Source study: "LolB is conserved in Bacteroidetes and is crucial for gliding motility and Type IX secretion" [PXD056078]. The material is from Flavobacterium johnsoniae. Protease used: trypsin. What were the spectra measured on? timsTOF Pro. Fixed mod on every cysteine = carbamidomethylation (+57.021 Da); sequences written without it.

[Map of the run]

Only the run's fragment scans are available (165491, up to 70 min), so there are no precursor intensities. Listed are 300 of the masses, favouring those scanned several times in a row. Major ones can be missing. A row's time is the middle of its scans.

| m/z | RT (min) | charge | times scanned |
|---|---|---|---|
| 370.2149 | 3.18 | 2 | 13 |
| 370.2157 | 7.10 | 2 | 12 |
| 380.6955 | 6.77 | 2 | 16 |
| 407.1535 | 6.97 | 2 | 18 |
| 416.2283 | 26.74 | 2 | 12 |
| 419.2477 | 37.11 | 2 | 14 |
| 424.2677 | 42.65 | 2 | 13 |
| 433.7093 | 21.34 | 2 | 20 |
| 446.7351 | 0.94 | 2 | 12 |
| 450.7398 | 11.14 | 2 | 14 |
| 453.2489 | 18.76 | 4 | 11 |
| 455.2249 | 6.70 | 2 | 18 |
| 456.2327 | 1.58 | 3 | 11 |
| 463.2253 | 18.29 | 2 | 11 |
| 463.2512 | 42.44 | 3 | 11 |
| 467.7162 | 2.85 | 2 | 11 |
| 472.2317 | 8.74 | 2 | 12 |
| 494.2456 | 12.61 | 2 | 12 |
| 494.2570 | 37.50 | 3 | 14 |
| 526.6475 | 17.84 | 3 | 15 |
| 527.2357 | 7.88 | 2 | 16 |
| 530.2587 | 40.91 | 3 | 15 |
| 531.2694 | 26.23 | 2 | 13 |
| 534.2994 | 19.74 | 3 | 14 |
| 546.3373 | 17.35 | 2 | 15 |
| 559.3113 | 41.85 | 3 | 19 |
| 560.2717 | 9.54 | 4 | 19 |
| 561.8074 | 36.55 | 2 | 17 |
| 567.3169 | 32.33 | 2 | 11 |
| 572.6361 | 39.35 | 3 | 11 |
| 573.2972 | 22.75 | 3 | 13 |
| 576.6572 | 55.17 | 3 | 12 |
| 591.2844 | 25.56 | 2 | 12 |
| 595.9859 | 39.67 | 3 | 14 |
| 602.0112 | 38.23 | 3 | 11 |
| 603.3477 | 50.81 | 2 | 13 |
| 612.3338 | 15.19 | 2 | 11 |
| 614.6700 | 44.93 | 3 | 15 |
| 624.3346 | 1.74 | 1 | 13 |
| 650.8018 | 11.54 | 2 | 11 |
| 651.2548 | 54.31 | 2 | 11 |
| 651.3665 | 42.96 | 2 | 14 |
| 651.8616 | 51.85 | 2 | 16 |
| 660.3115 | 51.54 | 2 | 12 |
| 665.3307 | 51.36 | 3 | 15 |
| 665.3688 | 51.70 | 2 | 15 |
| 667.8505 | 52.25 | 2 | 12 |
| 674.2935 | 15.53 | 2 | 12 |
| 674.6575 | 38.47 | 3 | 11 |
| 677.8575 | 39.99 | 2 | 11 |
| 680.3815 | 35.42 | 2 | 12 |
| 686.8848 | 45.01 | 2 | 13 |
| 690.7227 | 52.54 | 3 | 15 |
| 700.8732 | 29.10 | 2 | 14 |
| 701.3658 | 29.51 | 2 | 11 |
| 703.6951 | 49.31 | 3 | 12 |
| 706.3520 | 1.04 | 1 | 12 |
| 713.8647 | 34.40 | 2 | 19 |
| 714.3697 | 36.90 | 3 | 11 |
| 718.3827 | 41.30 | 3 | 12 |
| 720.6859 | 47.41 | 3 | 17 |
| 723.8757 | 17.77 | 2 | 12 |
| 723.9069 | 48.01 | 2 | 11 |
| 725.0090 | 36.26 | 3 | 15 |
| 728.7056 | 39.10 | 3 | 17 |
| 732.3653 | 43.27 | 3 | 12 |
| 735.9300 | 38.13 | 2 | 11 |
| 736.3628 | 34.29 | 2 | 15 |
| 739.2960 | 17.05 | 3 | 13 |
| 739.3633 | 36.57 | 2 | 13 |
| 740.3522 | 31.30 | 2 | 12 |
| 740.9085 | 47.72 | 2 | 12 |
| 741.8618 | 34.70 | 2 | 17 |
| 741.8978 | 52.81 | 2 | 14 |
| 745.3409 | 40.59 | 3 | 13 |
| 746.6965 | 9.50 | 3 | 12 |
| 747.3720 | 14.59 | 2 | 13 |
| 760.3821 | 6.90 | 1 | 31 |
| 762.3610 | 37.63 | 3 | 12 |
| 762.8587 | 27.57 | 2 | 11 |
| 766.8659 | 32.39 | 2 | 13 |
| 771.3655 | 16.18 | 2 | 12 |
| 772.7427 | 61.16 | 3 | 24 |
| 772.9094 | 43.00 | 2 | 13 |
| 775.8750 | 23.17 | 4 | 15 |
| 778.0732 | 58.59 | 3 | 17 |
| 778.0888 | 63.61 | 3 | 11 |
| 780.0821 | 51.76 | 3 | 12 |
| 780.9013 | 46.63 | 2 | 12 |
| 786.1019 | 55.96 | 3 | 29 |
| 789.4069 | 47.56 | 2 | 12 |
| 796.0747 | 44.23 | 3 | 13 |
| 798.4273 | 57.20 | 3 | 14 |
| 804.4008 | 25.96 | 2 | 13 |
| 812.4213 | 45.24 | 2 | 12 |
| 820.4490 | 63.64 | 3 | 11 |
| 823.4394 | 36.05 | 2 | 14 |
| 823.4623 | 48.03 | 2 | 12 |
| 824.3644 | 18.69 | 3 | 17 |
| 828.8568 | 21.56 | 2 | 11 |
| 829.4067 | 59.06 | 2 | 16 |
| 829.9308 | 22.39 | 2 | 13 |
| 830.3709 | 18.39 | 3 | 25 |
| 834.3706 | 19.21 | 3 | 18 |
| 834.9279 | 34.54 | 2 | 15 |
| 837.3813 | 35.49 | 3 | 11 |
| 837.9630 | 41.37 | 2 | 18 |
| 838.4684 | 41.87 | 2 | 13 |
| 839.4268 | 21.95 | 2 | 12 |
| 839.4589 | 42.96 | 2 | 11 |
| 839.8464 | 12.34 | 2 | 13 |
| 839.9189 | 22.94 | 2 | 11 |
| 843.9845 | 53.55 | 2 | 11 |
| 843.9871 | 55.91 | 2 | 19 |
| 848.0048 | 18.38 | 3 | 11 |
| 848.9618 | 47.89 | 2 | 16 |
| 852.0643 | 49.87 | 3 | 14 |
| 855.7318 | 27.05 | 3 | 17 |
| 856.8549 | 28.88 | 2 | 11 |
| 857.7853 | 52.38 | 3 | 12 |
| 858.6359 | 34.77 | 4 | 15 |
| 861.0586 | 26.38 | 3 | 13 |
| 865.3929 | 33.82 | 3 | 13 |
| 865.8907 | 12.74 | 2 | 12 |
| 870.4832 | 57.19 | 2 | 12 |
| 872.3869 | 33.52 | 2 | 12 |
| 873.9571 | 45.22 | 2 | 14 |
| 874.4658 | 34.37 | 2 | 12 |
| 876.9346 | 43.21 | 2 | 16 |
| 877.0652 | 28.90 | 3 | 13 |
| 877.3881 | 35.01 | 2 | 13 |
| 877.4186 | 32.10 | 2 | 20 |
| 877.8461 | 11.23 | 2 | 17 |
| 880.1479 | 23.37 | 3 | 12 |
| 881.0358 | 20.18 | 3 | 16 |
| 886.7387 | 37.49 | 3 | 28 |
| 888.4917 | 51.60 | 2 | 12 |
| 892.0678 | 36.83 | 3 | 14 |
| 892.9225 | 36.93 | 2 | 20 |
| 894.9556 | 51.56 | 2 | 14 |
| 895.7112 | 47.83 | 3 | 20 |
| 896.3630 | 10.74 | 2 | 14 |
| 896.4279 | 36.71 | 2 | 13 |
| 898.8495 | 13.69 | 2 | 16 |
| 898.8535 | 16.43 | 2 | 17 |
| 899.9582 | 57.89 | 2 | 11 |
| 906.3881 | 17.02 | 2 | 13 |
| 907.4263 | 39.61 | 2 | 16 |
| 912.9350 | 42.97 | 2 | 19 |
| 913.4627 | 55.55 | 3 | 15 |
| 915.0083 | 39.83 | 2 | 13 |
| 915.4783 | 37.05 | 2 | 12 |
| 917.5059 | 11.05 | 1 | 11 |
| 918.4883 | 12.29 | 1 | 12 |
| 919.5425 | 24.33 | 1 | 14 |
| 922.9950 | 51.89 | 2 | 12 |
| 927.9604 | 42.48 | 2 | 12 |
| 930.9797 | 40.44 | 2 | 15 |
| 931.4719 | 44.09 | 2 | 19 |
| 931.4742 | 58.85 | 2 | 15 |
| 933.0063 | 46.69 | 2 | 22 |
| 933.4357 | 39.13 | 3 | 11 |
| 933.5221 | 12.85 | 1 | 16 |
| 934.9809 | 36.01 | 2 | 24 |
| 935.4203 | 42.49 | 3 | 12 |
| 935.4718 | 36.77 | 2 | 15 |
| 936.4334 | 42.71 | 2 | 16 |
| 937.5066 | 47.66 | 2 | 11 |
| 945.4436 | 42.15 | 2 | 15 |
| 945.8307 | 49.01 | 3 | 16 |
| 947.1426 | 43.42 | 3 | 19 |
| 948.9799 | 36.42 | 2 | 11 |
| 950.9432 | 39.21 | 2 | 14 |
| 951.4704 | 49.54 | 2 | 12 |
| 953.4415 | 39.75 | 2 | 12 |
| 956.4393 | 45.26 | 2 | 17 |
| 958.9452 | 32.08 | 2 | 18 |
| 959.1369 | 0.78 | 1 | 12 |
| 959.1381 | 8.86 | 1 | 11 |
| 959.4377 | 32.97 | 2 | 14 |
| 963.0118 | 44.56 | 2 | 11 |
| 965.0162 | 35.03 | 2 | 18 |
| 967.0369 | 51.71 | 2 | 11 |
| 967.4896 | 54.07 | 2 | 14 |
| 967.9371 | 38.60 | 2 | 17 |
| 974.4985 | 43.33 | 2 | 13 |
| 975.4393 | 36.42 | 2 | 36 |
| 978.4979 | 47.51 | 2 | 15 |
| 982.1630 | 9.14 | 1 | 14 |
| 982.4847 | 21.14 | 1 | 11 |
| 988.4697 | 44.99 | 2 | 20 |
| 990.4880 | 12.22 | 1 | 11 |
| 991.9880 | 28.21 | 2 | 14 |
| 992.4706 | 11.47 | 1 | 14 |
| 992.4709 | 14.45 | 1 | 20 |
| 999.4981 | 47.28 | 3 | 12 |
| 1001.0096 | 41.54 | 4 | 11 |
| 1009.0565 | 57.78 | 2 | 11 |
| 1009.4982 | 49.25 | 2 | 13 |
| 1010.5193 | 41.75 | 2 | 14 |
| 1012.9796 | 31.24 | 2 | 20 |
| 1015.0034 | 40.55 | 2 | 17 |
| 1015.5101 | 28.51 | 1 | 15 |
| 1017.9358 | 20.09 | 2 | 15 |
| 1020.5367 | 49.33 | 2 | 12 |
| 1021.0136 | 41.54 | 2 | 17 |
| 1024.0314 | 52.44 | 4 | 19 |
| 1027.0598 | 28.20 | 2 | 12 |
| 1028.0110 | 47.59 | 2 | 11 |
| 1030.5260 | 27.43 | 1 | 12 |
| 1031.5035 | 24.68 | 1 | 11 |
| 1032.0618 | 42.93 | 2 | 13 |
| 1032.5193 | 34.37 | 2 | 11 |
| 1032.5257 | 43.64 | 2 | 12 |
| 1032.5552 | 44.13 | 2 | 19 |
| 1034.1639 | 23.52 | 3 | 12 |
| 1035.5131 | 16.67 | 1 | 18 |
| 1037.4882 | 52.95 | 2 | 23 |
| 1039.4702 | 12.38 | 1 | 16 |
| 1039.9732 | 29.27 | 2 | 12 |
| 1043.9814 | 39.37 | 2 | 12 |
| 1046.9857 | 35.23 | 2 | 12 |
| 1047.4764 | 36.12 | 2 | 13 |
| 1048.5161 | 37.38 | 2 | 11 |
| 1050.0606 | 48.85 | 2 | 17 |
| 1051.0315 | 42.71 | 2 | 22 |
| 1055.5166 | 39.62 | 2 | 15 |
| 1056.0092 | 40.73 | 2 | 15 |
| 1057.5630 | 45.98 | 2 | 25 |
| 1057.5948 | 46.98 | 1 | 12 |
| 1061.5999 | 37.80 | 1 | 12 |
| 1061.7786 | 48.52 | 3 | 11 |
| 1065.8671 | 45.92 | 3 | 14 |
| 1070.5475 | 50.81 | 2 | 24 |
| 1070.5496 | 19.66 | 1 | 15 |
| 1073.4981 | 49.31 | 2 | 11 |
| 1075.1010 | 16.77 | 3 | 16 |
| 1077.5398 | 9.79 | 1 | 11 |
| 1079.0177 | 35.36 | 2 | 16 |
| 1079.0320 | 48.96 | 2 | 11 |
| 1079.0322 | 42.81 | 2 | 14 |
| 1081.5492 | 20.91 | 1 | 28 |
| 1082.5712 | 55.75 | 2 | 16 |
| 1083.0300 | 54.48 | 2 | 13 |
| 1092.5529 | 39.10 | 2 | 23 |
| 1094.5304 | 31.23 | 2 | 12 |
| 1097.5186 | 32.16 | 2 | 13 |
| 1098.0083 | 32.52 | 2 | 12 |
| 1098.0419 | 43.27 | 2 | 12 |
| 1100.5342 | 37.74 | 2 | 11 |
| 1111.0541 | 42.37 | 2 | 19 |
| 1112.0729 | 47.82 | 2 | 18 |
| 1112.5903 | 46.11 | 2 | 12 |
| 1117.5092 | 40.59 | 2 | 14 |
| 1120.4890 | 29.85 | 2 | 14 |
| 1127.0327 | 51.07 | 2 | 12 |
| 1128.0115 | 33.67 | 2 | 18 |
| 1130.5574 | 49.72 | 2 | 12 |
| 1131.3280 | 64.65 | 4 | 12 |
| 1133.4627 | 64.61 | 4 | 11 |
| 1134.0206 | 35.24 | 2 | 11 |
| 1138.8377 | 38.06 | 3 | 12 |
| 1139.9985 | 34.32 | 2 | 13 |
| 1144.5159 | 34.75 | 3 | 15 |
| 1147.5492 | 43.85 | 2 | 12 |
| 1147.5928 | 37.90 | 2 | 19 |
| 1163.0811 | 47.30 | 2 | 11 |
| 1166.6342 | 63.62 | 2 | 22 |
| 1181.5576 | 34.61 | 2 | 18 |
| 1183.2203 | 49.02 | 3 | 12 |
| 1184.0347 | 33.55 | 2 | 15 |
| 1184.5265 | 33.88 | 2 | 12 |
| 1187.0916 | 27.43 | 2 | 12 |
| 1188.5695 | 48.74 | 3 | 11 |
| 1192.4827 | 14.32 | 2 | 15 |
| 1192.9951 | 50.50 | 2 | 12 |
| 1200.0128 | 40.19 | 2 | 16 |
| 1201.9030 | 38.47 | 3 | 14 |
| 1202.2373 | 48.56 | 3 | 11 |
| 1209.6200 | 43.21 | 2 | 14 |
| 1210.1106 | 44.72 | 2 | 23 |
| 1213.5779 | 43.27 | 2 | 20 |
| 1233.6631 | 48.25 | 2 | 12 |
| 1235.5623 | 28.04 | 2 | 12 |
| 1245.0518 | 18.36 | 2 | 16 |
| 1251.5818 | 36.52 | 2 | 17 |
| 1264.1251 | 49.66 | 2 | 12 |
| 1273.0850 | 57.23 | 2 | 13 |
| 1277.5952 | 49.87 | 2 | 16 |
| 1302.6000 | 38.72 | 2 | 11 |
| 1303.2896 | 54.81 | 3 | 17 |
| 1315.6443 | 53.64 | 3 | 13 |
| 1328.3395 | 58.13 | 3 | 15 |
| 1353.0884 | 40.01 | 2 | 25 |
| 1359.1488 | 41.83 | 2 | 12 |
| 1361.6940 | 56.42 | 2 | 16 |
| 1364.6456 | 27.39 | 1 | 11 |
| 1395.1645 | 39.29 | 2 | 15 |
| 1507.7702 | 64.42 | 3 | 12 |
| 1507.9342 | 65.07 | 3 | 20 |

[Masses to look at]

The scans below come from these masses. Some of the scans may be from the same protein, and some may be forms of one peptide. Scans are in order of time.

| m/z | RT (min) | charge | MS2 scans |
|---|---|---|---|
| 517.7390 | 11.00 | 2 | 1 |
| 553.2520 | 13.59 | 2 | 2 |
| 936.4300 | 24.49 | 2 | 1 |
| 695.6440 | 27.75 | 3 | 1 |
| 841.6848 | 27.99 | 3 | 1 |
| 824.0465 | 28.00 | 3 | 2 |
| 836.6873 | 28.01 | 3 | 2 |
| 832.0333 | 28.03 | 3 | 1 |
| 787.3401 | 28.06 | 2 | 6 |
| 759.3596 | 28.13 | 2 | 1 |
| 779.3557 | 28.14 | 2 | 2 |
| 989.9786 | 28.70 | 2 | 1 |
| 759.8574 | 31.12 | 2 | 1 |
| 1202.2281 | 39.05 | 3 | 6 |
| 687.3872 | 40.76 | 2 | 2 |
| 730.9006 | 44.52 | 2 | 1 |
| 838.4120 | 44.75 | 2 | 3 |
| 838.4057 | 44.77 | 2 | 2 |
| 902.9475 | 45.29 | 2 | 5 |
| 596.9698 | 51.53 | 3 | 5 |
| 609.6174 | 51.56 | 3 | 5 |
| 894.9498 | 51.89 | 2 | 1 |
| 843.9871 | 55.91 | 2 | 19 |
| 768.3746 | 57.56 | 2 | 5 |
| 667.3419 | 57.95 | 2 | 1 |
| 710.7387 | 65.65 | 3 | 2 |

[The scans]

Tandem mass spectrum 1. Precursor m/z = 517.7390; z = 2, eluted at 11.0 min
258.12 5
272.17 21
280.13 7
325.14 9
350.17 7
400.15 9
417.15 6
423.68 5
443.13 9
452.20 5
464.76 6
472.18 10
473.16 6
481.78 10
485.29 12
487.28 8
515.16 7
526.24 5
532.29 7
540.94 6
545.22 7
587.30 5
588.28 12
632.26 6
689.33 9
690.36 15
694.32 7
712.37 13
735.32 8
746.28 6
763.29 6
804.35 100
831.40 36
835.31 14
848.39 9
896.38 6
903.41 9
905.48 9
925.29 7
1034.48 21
Hits:
  MVDTNSDPR (90%)
From: Small ribosomal subunit protein uS2 (rpsB, A5FJG9)
Assigned peaks: 804.35 is y7; 272.17 is y2; 588.28 is y5; 903.41 is y8; 689.33 is y6; 763.29 is b7; 746.28 is b7-NH3

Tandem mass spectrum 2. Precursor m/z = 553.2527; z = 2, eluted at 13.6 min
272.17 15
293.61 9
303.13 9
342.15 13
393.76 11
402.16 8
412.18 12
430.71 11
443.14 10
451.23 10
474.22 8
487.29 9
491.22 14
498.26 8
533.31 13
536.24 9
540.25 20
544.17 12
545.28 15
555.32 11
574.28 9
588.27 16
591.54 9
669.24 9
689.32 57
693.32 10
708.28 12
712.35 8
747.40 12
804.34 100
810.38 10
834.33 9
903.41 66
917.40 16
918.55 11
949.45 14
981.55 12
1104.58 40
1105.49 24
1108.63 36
Compared with scan 1, this peptide measures about 71.03 Da heavier. Recurring here: scan 1's y2, y5, y6, y7 and y8. Moved by the same mass: scan 1's b7 to 834.33 (b8 here).
Hits:
  AMVDTNSDPR (99%)
From: Small ribosomal subunit protein uS2 (rpsB, A5FJG9)
Assigned peaks: 804.34 is y7; 903.41 is y8; 689.32 is y6; 1105.49 is parent; 588.27 is y5; 272.17 is y2; 834.33 is b8; 303.13 is TNS internal; 474.22 is y4

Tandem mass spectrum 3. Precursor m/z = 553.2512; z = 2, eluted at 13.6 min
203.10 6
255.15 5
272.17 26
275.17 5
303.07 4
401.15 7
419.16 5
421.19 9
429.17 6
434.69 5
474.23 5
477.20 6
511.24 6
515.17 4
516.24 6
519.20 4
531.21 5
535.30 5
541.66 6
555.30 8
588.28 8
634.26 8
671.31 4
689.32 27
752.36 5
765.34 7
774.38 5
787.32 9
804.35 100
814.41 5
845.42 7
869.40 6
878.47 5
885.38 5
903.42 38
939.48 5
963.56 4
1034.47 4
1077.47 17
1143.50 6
Same precursor as scan 2 and at about the same time. Shared peaks include that scan's y2, y4, y5, y6, y7 and y8.
Hits:
  AMVDTNSDPR (99%)
From: Small ribosomal subunit protein uS2 (rpsB, A5FJG9)
Assigned peaks: 804.35 is y7; 903.42 is y8; 689.32 is y6; 272.17 is y2; 787.32 is y7-NH3; 588.28 is y5; 474.23 is y4; 255.15 is y2-NH3; 671.31 is y6-H2O; 1034.47 is y9

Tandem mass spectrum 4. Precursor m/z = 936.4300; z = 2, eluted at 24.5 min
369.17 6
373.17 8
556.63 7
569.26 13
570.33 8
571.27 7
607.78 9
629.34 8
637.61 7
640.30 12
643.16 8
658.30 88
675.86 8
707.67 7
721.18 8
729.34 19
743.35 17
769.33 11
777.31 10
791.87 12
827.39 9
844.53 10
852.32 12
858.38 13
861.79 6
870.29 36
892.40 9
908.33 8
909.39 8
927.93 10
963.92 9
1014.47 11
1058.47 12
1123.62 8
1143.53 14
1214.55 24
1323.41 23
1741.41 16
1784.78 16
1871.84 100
Hits:
  GAEKEVEAAEEAPAAEAEA (90%)
From: Small ribosomal subunit protein uS2 (rpsB, A5FJG9)
Assigned peaks: 1871.84 is parent; 658.30 is y7; 1214.55 is b12; 729.34 is y8; 743.35 is b7; 1143.53 is b11; 569.26 is PAAEAE internal; 858.38 is y9; 1058.47 is y11; 640.30 is y7-H2O; 791.87 is b16²⁺; 1014.47 is b10; 927.93 is parent-NH3²⁺; 607.78 is b12²⁺; 827.39 is b17²⁺

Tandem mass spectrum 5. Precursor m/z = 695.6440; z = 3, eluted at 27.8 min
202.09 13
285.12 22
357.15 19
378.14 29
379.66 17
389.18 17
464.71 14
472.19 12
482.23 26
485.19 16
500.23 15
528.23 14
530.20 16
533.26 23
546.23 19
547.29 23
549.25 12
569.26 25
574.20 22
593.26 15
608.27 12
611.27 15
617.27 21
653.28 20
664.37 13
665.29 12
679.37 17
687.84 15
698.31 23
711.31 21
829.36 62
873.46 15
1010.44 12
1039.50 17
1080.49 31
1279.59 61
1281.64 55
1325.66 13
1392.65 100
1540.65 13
Hits:
  EVEAAEEAPAAEAEAAPATEE (90%)
From: Small ribosomal subunit protein uS2 (rpsB, A5FJG9)
Assigned peaks: 378.14 is y3; 617.27 is y6; 546.23 is y5; 528.23 is y5-H2O

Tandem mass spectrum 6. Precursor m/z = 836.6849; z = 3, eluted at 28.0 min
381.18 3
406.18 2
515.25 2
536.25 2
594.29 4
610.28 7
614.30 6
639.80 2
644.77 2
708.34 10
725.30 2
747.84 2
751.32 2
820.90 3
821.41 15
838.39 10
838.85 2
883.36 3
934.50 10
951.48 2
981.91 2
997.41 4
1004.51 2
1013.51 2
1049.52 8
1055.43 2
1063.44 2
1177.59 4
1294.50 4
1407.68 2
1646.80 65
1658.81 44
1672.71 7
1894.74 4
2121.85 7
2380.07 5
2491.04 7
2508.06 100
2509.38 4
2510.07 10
Hits:
  GAEKEVEAAEEAPAAEAEAAPATEE + a calcium ion in place of two protons (+37.947 Da) (site open) (40%)
From: Small ribosomal subunit protein uS2 (rpsB, A5FJG9), if the peptide is right
Assigned peaks: 614.30 is b6; 1894.74 is y19; 1294.50 is y13; 515.25 is b5; 981.91 is b20²⁺

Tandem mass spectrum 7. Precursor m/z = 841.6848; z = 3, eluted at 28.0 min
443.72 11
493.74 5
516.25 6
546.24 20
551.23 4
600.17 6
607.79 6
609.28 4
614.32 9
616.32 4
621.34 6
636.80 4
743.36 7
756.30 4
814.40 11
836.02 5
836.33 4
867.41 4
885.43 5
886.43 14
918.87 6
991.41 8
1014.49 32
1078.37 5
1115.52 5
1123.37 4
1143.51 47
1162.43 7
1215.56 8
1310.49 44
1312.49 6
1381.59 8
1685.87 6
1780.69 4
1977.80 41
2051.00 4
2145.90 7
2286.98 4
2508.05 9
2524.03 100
Hits:
  GAEKEVEAAEEAPAAEAEAAPATEE plus an iron(III) ion in place of three protons (+52.911 Da), site not determined (40%)
From: Small ribosomal subunit protein uS2 (rpsB, A5FJG9), if the peptide is right
Assigned peaks: 1143.51 is b11; 1977.80 is b20; 1014.49 is b10; 546.24 is y5; 814.40 is b8; 614.32 is b6; 743.36 is b7; 2145.90 is b22; 607.79 is b12²⁺; 885.43 is b9; 1115.52 is a11; 836.02 is parent-NH3³⁺; 867.41 is b9-H2O; 1780.69 is y18; 1123.37 is y11-H2O

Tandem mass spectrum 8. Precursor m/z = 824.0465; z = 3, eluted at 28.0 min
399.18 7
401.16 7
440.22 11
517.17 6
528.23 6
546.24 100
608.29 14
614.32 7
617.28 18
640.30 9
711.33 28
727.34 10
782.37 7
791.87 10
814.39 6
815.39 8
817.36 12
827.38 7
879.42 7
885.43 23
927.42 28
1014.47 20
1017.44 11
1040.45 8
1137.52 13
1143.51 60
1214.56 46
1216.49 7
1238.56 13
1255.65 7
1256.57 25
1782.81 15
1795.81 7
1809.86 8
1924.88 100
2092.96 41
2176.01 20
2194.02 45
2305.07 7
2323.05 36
Relative to scan 4, this peptide measures about 598.27 Da heavier. The peaks in common include that scan's b10, b11, b12, b16²⁺ and b17²⁺. Shifted by that mass: that scan's y7 to 1256.57 (y13 here).
Hits:
  GAEKEVEAAEEAPAAEAEAAPATEE (99%)
From: Small ribosomal subunit protein uS2 (rpsB, A5FJG9)
Assigned peaks: 1924.88 is b20; 546.24 is y5; 1143.51 is b11; 1214.56 is b12; 2194.02 is b23; 2092.96 is b22; 2323.05 is b24; 927.42 is b19²⁺; 1256.57 is y13; 885.43 is b9; 1014.47 is b10; 2176.01 is b23-H2O; 617.28 is y6; 1782.81 is b18; 1238.56 is y13-H2O; 817.36 is y8; 440.22 is PAAEA internal; 1017.44 is y10; 791.87 is b16²⁺; 727.34 is b15²⁺; 827.38 is b17²⁺; 2305.07 is b24-H2O; 399.18 is b8-NH3²⁺; 614.32 is b6; 528.23 is y5-H2O; 814.39 is b8

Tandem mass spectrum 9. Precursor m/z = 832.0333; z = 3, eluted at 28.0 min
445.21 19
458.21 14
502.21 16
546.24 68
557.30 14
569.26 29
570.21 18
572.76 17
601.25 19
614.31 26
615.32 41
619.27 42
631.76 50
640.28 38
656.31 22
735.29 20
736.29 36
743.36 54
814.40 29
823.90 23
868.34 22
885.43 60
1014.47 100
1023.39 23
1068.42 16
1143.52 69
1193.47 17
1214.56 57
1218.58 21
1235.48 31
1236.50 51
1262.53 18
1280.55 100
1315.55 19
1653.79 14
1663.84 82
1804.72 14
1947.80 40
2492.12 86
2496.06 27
Hits:
  GAEKEVEAAEEAPAAEAEAAPATEE + an aluminium ion in place of three protons (+23.958 Da) (site open) (40%)
From: Small ribosomal subunit protein uS2 (rpsB, A5FJG9), if the peptide is right
Assigned peaks: 1280.55 is y13; 1014.47 is b10; 1143.52 is b11; 546.24 is y5; 885.43 is b9; 1214.56 is b12; 743.36 is b7; 814.40 is b8; 614.31 is b6; 1023.39 is y10-H2O; 656.31 is b13²⁺; 1262.53 is y13-H2O; 1653.79 is b17

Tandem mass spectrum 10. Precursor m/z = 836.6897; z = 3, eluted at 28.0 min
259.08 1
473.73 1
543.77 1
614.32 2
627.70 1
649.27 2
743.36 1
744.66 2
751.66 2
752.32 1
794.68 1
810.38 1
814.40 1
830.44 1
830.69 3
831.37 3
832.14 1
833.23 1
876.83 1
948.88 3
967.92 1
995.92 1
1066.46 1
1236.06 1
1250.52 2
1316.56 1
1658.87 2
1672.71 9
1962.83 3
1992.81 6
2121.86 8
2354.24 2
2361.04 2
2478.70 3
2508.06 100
Hits:
  GAEKEVEAAEEAPAAEAEAAPATEE, carrying a calcium ion in place of two protons (+37.947 Da) at an undetermined site (40%)
From: Small ribosomal subunit protein uS2 (rpsB, A5FJG9), if the peptide is right
Assigned peaks: 2508.06 is parent; 830.69 is parent-H2O³⁺; 1962.83 is b20; 614.32 is b6; 743.36 is b7; 814.40 is b8

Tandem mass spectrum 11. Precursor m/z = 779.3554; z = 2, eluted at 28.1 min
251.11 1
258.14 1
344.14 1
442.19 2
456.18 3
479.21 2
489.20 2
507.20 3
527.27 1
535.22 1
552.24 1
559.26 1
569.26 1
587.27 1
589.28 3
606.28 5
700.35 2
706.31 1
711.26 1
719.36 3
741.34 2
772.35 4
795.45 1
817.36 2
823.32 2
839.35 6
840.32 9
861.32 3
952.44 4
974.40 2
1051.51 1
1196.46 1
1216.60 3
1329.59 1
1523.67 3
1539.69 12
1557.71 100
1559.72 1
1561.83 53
Hits:
  EVDYVIPANDDASK + a sodium ion in place of a proton (+21.982 Da) (site open) (40%)
From: Small ribosomal subunit protein uS2 (rpsB, A5FJG9), if the peptide is right
Assigned peaks: 1557.71 is parent; 839.35 is y8; 606.28 is b5; 952.44 is y9; 507.20 is b4; 719.36 is b6; 479.21 is a4; 489.20 is b4-H2O; 442.19 is y4; 706.31 is y13-NH3²⁺; 1051.51 is y10; 1329.59 is y12

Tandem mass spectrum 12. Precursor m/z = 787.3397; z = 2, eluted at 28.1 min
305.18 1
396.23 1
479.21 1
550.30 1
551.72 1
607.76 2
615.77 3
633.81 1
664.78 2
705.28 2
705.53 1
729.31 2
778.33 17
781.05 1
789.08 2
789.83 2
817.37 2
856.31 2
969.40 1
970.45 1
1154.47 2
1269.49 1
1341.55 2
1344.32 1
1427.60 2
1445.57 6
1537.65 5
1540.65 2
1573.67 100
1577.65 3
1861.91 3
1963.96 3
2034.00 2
Hits: no reliable match

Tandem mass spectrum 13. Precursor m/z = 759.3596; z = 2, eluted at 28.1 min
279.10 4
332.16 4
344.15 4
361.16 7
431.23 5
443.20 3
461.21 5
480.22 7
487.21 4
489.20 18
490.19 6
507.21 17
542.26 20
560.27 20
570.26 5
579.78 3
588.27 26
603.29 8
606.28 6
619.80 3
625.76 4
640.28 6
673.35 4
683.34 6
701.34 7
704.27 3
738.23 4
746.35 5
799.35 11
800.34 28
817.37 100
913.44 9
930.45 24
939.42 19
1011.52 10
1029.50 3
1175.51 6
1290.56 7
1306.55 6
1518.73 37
Hits: no confident match

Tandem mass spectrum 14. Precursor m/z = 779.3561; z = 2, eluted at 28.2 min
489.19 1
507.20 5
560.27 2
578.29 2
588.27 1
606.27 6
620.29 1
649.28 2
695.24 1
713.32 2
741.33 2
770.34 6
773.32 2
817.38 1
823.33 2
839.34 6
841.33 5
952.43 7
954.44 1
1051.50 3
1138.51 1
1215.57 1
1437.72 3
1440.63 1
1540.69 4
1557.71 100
Hits: unknown

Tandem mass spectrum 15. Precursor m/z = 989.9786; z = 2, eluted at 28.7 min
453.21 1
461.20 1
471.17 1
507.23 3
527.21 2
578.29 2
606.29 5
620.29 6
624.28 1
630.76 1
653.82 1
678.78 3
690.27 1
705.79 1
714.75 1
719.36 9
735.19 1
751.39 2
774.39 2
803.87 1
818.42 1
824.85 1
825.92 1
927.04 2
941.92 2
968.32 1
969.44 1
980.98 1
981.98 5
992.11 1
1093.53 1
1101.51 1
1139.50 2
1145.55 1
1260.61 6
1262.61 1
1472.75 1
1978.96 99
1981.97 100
Hits:
  EVDYVIPANDDASKSIDK (60%)
From: Small ribosomal subunit protein uS2 (rpsB, A5FJG9), if the peptide is right
Assigned peaks: 1978.96 is parent; 719.36 is b6; 1260.61 is y12; 606.29 is b5; 1472.75 is y14; 818.42 is y15²⁺; 1145.55 is y11-H2O; 980.98 is parent-H2O²⁺

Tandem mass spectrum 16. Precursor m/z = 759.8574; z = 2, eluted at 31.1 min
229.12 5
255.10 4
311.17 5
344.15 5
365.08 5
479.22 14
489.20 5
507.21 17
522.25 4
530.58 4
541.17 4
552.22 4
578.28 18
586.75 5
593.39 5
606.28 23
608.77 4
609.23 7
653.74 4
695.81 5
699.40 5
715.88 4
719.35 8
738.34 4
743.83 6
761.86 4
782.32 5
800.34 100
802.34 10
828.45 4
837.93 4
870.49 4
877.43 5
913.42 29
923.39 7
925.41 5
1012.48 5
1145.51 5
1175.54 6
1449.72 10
Hits:
  EVDYVIPAN[-17.0265]DDASK (35%)
From: Small ribosomal subunit protein uS2 (rpsB, A5FJG9), if the peptide is right
Assigned peaks: 800.34 is y8; 913.42 is y9; 606.28 is b5; 578.28 is a5; 507.21 is b4; 479.22 is a4; 719.35 is b6; 229.12 is b2; 489.20 is b4-H2O

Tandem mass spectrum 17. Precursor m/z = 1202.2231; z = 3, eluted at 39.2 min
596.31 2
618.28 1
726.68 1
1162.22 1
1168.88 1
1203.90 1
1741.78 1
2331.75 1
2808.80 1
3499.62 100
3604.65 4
Hits: unassigned

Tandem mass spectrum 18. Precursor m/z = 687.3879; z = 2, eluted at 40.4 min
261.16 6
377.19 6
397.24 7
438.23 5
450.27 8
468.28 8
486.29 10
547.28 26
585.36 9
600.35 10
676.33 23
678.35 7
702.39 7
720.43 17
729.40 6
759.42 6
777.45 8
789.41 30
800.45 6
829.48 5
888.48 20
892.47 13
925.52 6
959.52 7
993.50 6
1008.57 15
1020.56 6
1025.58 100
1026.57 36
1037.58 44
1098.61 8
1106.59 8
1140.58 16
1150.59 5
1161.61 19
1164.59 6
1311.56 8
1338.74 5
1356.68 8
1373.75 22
Hits:
  LVTTAVIEGLSDR (99%)
From: Small ribosomal subunit protein uS2 (rpsB, A5FJG9)
Assigned peaks: 789.41 is y7; 547.28 is y5; 676.33 is y6; 888.48 is y8; 1161.61 is y11; 486.29 is b5; 585.36 is b6; 468.28 is b5-H2O; 397.24 is b4-H2O; 959.52 is y9

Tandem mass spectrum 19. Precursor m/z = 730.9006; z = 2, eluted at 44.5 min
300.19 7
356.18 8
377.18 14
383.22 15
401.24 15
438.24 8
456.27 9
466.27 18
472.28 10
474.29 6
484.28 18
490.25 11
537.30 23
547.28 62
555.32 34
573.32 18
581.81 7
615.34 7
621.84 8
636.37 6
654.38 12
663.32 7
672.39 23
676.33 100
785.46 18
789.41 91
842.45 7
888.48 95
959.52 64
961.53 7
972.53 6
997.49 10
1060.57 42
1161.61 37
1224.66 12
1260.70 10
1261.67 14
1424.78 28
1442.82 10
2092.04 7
Against scan 18, this peptide measures about 87.03 Da heavier. Recurring here: that scan's y5, y6, y7, y8, y9 and y11. Moved by the same mass: scan 18's b5 to 573.32 (b6 here), b6 to 672.39 (b7 here).
Hits:
  SLVTTAVIEGLSDR (99%)
From: Small ribosomal subunit protein uS2 (rpsB, A5FJG9)
Assigned peaks: 676.33 is y6; 888.48 is y8; 789.41 is y7; 959.52 is y9; 547.28 is y5; 1060.57 is y10; 1161.61 is y11; 555.32 is b6-H2O; 672.39 is b7; 573.32 is b6; 484.28 is b5-H2O; 401.24 is b4; 377.18 is y3; 654.38 is b7-H2O; 621.84 is y12-H2O²⁺; 300.19 is b3

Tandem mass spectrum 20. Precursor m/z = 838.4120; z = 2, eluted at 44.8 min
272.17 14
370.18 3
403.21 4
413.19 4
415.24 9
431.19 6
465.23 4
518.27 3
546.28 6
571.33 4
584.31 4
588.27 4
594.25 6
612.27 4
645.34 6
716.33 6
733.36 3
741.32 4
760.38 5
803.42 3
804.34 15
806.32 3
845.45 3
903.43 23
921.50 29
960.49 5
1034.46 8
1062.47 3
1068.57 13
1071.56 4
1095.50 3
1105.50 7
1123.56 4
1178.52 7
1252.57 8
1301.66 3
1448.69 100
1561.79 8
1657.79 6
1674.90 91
Compared with scan 2, the neutral mass is about 570.32 Da heavier. The peaks in common include scan 2's y2, y5, y7 and y8.
Hits:
  NIPVFAMVDTNSDPR (99%)
From: Small ribosomal subunit protein uS2 (rpsB, A5FJG9)
Assigned peaks: 1448.69 is y13; 903.43 is y8; 804.34 is y7; 272.17 is y2; 415.24 is PVFA internal; 1034.46 is y9; 1252.57 is y11; 1561.79 is y14; 1105.50 is y10; 546.28 is PVFAM internal; 716.33 is y13-NH3²⁺; 645.34 is PVFAMV internal; 571.33 is b5; 588.27 is y5; 370.18 is y3-NH3

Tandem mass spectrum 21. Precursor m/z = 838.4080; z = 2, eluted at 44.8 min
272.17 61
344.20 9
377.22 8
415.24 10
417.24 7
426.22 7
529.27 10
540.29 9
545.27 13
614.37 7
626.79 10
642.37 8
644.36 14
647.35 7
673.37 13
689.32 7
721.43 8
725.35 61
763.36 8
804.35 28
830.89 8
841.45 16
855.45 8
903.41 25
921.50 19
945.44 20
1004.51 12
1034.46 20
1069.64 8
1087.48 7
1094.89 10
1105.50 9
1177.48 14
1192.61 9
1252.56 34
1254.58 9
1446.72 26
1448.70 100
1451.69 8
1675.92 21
Same precursor as scan 20 and at about the same time. The peaks in common include that scan's y2, y7, y8, y9, y10, y11 and y13.
Hits:
  NIPVFAMVDTNSDPR (99%)
From: Small ribosomal subunit protein uS2 (rpsB, A5FJG9)
Assigned peaks: 1448.70 is y13; 272.17 is y2; 1252.56 is y11; 804.35 is y7; 903.41 is y8; 1034.46 is y9; 415.24 is PVFA internal; 626.79 is y11²⁺; 1105.50 is y10; 344.20 is PVF internal; 642.37 is b6; 855.45 is b8-NH3; 689.32 is y6; 1087.48 is y10-H2O; 614.37 is a6

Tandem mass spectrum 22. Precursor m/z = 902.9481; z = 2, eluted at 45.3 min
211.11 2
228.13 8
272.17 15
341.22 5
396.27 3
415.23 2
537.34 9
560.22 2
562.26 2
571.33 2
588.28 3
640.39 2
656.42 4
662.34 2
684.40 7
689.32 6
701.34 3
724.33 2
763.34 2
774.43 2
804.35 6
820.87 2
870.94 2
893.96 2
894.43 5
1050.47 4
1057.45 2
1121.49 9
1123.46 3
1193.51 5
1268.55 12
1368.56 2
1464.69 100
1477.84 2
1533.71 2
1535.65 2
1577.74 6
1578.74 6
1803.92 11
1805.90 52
Relative to scan 20, this peptide measures about 129.07 Da heavier. Recurring here: that scan's y2, y5 and y7. Moved by the same mass: that scan's y13 to 1577.74 (y14 here).
Hits:
  LNIPVFAM[+15.9949]VDTNSDPR (99%)
From: Small ribosomal subunit protein uS2 (rpsB, A5FJG9)
Assigned peaks: 1464.69 is y13; 272.17 is y2; 1268.55 is y11; 1121.49 is y10; 537.34 is b5; 228.13 is b2; 684.40 is b6; 1578.74 is y14 13C; 804.35 is y7; 689.32 is y6; 1577.74 is y14; 894.43 is parent-NH3²⁺; 341.22 is b3; 1050.47 is y9; 656.42 is a6; 588.28 is y5; 415.23 is PVFA internal; 1533.71 is b14; 724.33 is y13-NH3²⁺; 893.96 is parent-H2O²⁺; 211.11 is b2-NH3

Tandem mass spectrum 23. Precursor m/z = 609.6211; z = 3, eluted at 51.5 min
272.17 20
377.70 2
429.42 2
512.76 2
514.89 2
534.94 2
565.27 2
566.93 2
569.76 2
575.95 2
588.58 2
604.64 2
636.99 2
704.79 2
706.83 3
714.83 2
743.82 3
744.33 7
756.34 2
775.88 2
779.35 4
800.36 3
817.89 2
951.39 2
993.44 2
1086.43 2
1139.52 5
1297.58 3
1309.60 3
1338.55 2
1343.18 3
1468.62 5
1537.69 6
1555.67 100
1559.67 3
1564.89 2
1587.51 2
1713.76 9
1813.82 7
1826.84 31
Hits: unassigned

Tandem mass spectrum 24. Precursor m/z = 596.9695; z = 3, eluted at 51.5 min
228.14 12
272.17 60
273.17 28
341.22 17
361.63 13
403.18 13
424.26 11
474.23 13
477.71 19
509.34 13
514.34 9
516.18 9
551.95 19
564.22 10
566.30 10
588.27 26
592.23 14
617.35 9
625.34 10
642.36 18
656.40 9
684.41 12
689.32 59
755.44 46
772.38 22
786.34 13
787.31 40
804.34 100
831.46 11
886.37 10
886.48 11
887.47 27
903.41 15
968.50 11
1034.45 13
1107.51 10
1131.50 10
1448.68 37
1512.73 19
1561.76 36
Compared with scan 22, this peptide measures about 15.99 Da lighter. Recurring here: that scan's b3, b6, y2, y5, y6 and y7. Moved by the same mass: scan 22's y9 to 1034.45, y13 to 1448.68, y14 to 1561.76.
Hits:
  LNIPVFAMVDTNSDPR (99%)
From: Small ribosomal subunit protein uS2 (rpsB, A5FJG9)
Assigned peaks: 804.34 is y7; 272.17 is y2; 689.32 is y6; 755.44 is b7; 787.31 is y7-NH3; 1448.68 is y13; 1561.76 is y14; 588.27 is y5; 772.38 is y14-H2O²⁺; 341.22 is b3; 903.41 is y8; 786.34 is y7-H2O; 474.23 is y4; 1034.45 is y9; 684.41 is b6; 886.48 is b8; 886.37 is y8-NH3

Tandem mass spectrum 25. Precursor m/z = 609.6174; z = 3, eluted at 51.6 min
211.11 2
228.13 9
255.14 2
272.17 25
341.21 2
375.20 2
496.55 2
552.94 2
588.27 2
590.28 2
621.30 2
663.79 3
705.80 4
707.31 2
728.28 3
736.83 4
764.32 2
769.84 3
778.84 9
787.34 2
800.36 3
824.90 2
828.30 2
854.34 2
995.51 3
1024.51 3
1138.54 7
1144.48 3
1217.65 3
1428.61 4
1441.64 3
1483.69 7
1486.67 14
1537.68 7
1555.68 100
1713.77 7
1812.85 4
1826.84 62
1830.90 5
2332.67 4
Hits:
  LNIPVFAMVDTNSDPR with a calcium ion in place of two protons (+37.947 Da) (unlocalised) (40%)
From: Small ribosomal subunit protein uS2 (rpsB, A5FJG9), if the peptide is right
Assigned peaks: 1555.68 is b14; 1826.84 is parent; 272.17 is y2; 228.13 is b2; 1138.54 is b10; 1537.68 is b14-H2O; 1713.77 is y15; 800.36 is y14²⁺; 211.11 is b2-NH3; 341.21 is b3; 588.27 is y5; 255.14 is y2-NH3

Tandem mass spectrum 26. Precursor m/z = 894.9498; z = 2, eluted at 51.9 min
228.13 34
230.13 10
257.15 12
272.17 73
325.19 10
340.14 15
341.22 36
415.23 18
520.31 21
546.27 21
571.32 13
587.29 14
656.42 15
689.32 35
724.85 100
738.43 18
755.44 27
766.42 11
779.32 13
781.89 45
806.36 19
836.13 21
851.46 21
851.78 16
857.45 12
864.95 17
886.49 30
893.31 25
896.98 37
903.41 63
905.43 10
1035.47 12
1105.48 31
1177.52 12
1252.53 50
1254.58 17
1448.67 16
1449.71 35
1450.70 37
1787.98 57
Same neutral mass as scan 24, in a different charge state and at about the same time. Shared peaks include that scan's b3, b7, b8, y2, y6, y8 and y13.
Hits:
  LNIPVFAMVDTNSDPR (90%)
From: Small ribosomal subunit protein uS2 (rpsB, A5FJG9)
Assigned peaks: 724.85 is y13²⁺; 272.17 is y2; 903.41 is y8; 341.22 is b3; 689.32 is y6; 228.13 is b2; 1105.48 is y10; 886.49 is b8; 755.44 is b7; 546.27 is PVFAM internal; 520.31 is b5-NH3; 415.23 is PVFA internal; 738.43 is b7-NH3; 1448.67 is y13

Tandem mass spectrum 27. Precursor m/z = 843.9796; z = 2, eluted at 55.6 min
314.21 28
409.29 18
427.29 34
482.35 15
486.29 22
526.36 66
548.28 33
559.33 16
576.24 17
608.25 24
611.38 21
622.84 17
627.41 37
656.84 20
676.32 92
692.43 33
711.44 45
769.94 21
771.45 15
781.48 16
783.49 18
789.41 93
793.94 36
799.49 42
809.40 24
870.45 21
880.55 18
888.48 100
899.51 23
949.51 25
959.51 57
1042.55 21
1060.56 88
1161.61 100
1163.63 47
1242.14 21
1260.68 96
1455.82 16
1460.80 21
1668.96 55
Compared with scan 19, the neutral mass is about 226.16 Da heavier. Shared peaks include that scan's y6, y7, y8, y9, y10 and y11. Moved by the same mass: scan 19's b3 to 526.36 (b5 here), b6 to 799.49 (b8 here).
Hits:
  ILSLVTTAVIEGLSDR (99%)
From: Small ribosomal subunit protein uS2 (rpsB, A5FJG9)
Assigned peaks: 1161.61 is y11; 888.48 is y8; 1260.68 is y12; 789.41 is y7; 676.32 is y6; 1060.56 is y10; 526.36 is b5; 959.51 is y9; 799.49 is b8; 627.41 is b6; 427.29 is b4; 314.21 is b3; 1042.55 is y10-H2O; 1460.80 is y14; 880.55 is b9-H2O; 409.29 is b4-H2O; 781.48 is b8-H2O

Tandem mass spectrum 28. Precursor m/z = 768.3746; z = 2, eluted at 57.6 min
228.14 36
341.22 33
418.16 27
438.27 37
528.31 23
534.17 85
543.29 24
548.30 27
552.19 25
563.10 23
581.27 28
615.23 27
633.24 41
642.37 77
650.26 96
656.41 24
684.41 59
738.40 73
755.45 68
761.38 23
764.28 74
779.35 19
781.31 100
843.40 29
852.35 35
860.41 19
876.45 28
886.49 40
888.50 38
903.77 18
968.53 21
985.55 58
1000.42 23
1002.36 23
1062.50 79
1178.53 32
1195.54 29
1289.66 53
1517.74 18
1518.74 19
Against scan 26, this peptide measures about 253.15 Da lighter. Shared peaks include that scan's b2, b3, b7 and b8. Shifted by that mass: that scan's y8 to 650.26 (y6 here), y10 to 852.35 (y8 here), y13 to 1195.54 (y11 here).
Hits:
  LNIPVFAMVDTNSD (99%)
From: Small ribosomal subunit protein uS2 (rpsB, A5FJG9)
Assigned peaks: 781.31 is y7; 650.26 is y6; 534.17 is y5-NH3; 764.28 is y7-NH3; 755.45 is b7; 684.41 is b6; 985.55 is b9; 633.24 is y6-NH3; 886.49 is b8; 438.27 is b4; 228.14 is b2; 852.35 is y8; 341.22 is b3; 1195.54 is y11; 418.16 is y4-H2O; 656.41 is a6; 968.53 is b9-NH3

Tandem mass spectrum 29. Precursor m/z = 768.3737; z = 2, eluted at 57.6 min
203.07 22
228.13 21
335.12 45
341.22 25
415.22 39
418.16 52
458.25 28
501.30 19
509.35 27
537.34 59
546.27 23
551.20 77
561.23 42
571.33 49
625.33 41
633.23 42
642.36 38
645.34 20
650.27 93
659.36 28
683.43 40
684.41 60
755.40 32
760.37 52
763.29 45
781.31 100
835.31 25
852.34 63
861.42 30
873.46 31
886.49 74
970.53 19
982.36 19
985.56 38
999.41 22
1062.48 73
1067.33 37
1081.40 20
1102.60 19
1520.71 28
The same precursor as scan 28 and at about the same time. Recurring here: scan 28's b2, b3, b6, b8, b9, y6, y7 and y8.
Hits:
  LNIPVFAMVDTNSD (99%)
From: Small ribosomal subunit protein uS2 (rpsB, A5FJG9)
Assigned peaks: 781.31 is y7; 650.27 is y6; 551.20 is y5; 886.49 is b8; 852.34 is y8; 684.41 is b6; 537.34 is b5; 418.16 is y4-H2O; 335.12 is y3; 763.29 is y7-H2O; 633.23 is y6-NH3; 985.56 is b9; 509.35 is a5; 341.22 is b3; 835.31 is y8-NH3; 203.07 is y2-H2O; 999.41 is y9; 228.13 is b2; 645.34 is PVFAMV internal; 982.36 is y9-NH3

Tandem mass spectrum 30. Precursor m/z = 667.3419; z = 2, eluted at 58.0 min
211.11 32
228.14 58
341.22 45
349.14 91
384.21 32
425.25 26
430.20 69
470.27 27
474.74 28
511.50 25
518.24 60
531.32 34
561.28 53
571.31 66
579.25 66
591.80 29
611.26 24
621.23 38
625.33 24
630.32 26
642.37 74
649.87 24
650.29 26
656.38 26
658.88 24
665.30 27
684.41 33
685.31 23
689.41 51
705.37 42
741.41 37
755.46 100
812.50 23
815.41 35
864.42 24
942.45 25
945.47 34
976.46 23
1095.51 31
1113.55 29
Compared with scan 29, this peptide measures about 202.06 Da lighter. The peaks in common include that scan's b2, b3 and b6. Shifted by that mass: that scan's y5 to 349.14 (y3 here), y7 to 579.25 (y5 here), y8 to 650.29 (y6 here).
Hits:
  LNIPVFAMVDTN (70%)
From: Small ribosomal subunit protein uS2 (rpsB, A5FJG9), if the peptide is right
Assigned peaks: 755.46 is b7; 349.14 is y3; 430.20 is y4-H2O; 579.25 is y5; 228.14 is b2; 341.22 is b3; 684.41 is b6; 211.11 is b2-NH3; 650.29 is y6; 976.46 is y9-NH3

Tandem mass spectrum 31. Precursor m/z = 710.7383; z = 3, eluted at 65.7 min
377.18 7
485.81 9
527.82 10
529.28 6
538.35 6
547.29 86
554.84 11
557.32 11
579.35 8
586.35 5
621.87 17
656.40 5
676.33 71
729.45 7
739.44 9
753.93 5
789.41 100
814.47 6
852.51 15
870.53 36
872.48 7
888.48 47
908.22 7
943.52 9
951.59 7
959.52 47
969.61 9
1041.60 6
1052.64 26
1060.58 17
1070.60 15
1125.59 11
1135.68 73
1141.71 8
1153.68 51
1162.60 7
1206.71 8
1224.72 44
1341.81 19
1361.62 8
Relative to scan 27, this peptide measures about 443.25 Da heavier. The peaks in common include scan 27's y6, y7, y8 and y9. Moved by the same mass: scan 27's b4 to 870.53 (b8 here), b5 to 969.61 (b9 here).
Hits:
  SIDKILSLVTTAVIEGLSDR (99%)
From: Small ribosomal subunit protein uS2 (rpsB, A5FJG9)
Assigned peaks: 789.41 is y7; 547.29 is y5; 676.33 is y6; 1153.68 is b11-H2O; 888.48 is y8; 959.52 is y9; 1224.72 is b12-H2O; 870.53 is b8; 1052.64 is b10-H2O; 1341.81 is b13; 621.87 is b12²⁺; 852.51 is b8-H2O; 739.44 is b7-H2O; 969.61 is b9; 951.59 is b9-H2O; 377.18 is y3; 529.28 is y5-H2O; 586.35 is b11²⁺

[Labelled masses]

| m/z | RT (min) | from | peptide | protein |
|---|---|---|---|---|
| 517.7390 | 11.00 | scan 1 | MVDTNSDPR | rpsB |
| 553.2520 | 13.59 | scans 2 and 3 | AMVDTNSDPR | rpsB |
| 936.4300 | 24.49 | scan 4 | GAEKEVEAAEEAPAAEAEA | rpsB |
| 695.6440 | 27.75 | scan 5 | EVEAAEEAPAAEAEAAPATEE | rpsB |
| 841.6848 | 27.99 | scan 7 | GAEKEVEAAEEAPAAEAEAAPATEE, carrying an iron(III) ion in place of three protons (+52.911 Da) at an undetermined site (only a guess) | rpsB, if the peptide is right |
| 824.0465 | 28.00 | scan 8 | GAEKEVEAAEEAPAAEAEAAPATEE | rpsB |
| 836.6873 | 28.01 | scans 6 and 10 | GAEKEVEAAEEAPAAEAEAAPATEE with a calcium ion in place of two protons (+37.947 Da) (unlocalised) (only a guess) | rpsB, if the peptide is right |
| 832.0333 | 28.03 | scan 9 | GAEKEVEAAEEAPAAEAEAAPATEE with an aluminium ion in place of three protons (+23.958 Da); the site is not settled (only a guess) | rpsB, if the peptide is right |
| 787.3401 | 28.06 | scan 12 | unlabelled | - |
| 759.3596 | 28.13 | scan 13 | unlabelled | - |
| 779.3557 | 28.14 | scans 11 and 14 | EVDYVIPANDDASK and a sodium ion in place of a proton (+21.982 Da), position not fixed by the fragments (only a guess) | rpsB, if the peptide is right |
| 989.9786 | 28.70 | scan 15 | EVDYVIPANDDASKSIDK (uncertain) | rpsB, if the peptide is right |
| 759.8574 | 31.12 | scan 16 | EVDYVIPAN[-17.0265]DDASK (only a guess) | rpsB, if the peptide is right |
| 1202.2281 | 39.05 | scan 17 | unlabelled | - |
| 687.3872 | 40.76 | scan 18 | LVTTAVIEGLSDR | rpsB |
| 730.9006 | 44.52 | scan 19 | SLVTTAVIEGLSDR | rpsB |
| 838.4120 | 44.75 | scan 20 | NIPVFAMVDTNSDPR | rpsB |
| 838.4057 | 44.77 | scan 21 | NIPVFAMVDTNSDPR | rpsB |
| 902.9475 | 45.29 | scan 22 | LNIPVFAM[+15.9949]VDTNSDPR | rpsB |
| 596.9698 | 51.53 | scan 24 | LNIPVFAMVDTNSDPR | rpsB |
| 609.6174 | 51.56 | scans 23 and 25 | LNIPVFAMVDTNSDPR plus a calcium ion in place of two protons (+37.947 Da), site not determined (only a guess) | rpsB, if the peptide is right |
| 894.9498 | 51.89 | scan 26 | LNIPVFAMVDTNSDPR | rpsB |
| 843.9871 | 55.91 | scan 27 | ILSLVTTAVIEGLSDR | rpsB |
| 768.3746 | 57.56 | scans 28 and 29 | LNIPVFAMVDTNSD | rpsB |
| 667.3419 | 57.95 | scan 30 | LNIPVFAMVDTN (uncertain) | rpsB, if the peptide is right |
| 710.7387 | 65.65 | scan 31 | SIDKILSLVTTAVIEGLSDR | rpsB |

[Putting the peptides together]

- Scans 1, 2, 3, 4, 5, 8, 18, 19, 20, 21, 22, 24, 26, 27, 28, 29 and 31: 12 peptides of Small ribosomal subunit protein uS2 (rpsB, A5FJG9). These scans cover residues 180-195 and 210-254 of its 254 residues. Scans 6, 7, 9, 10, 11, 15, 16, 25 and 30 may belong here too.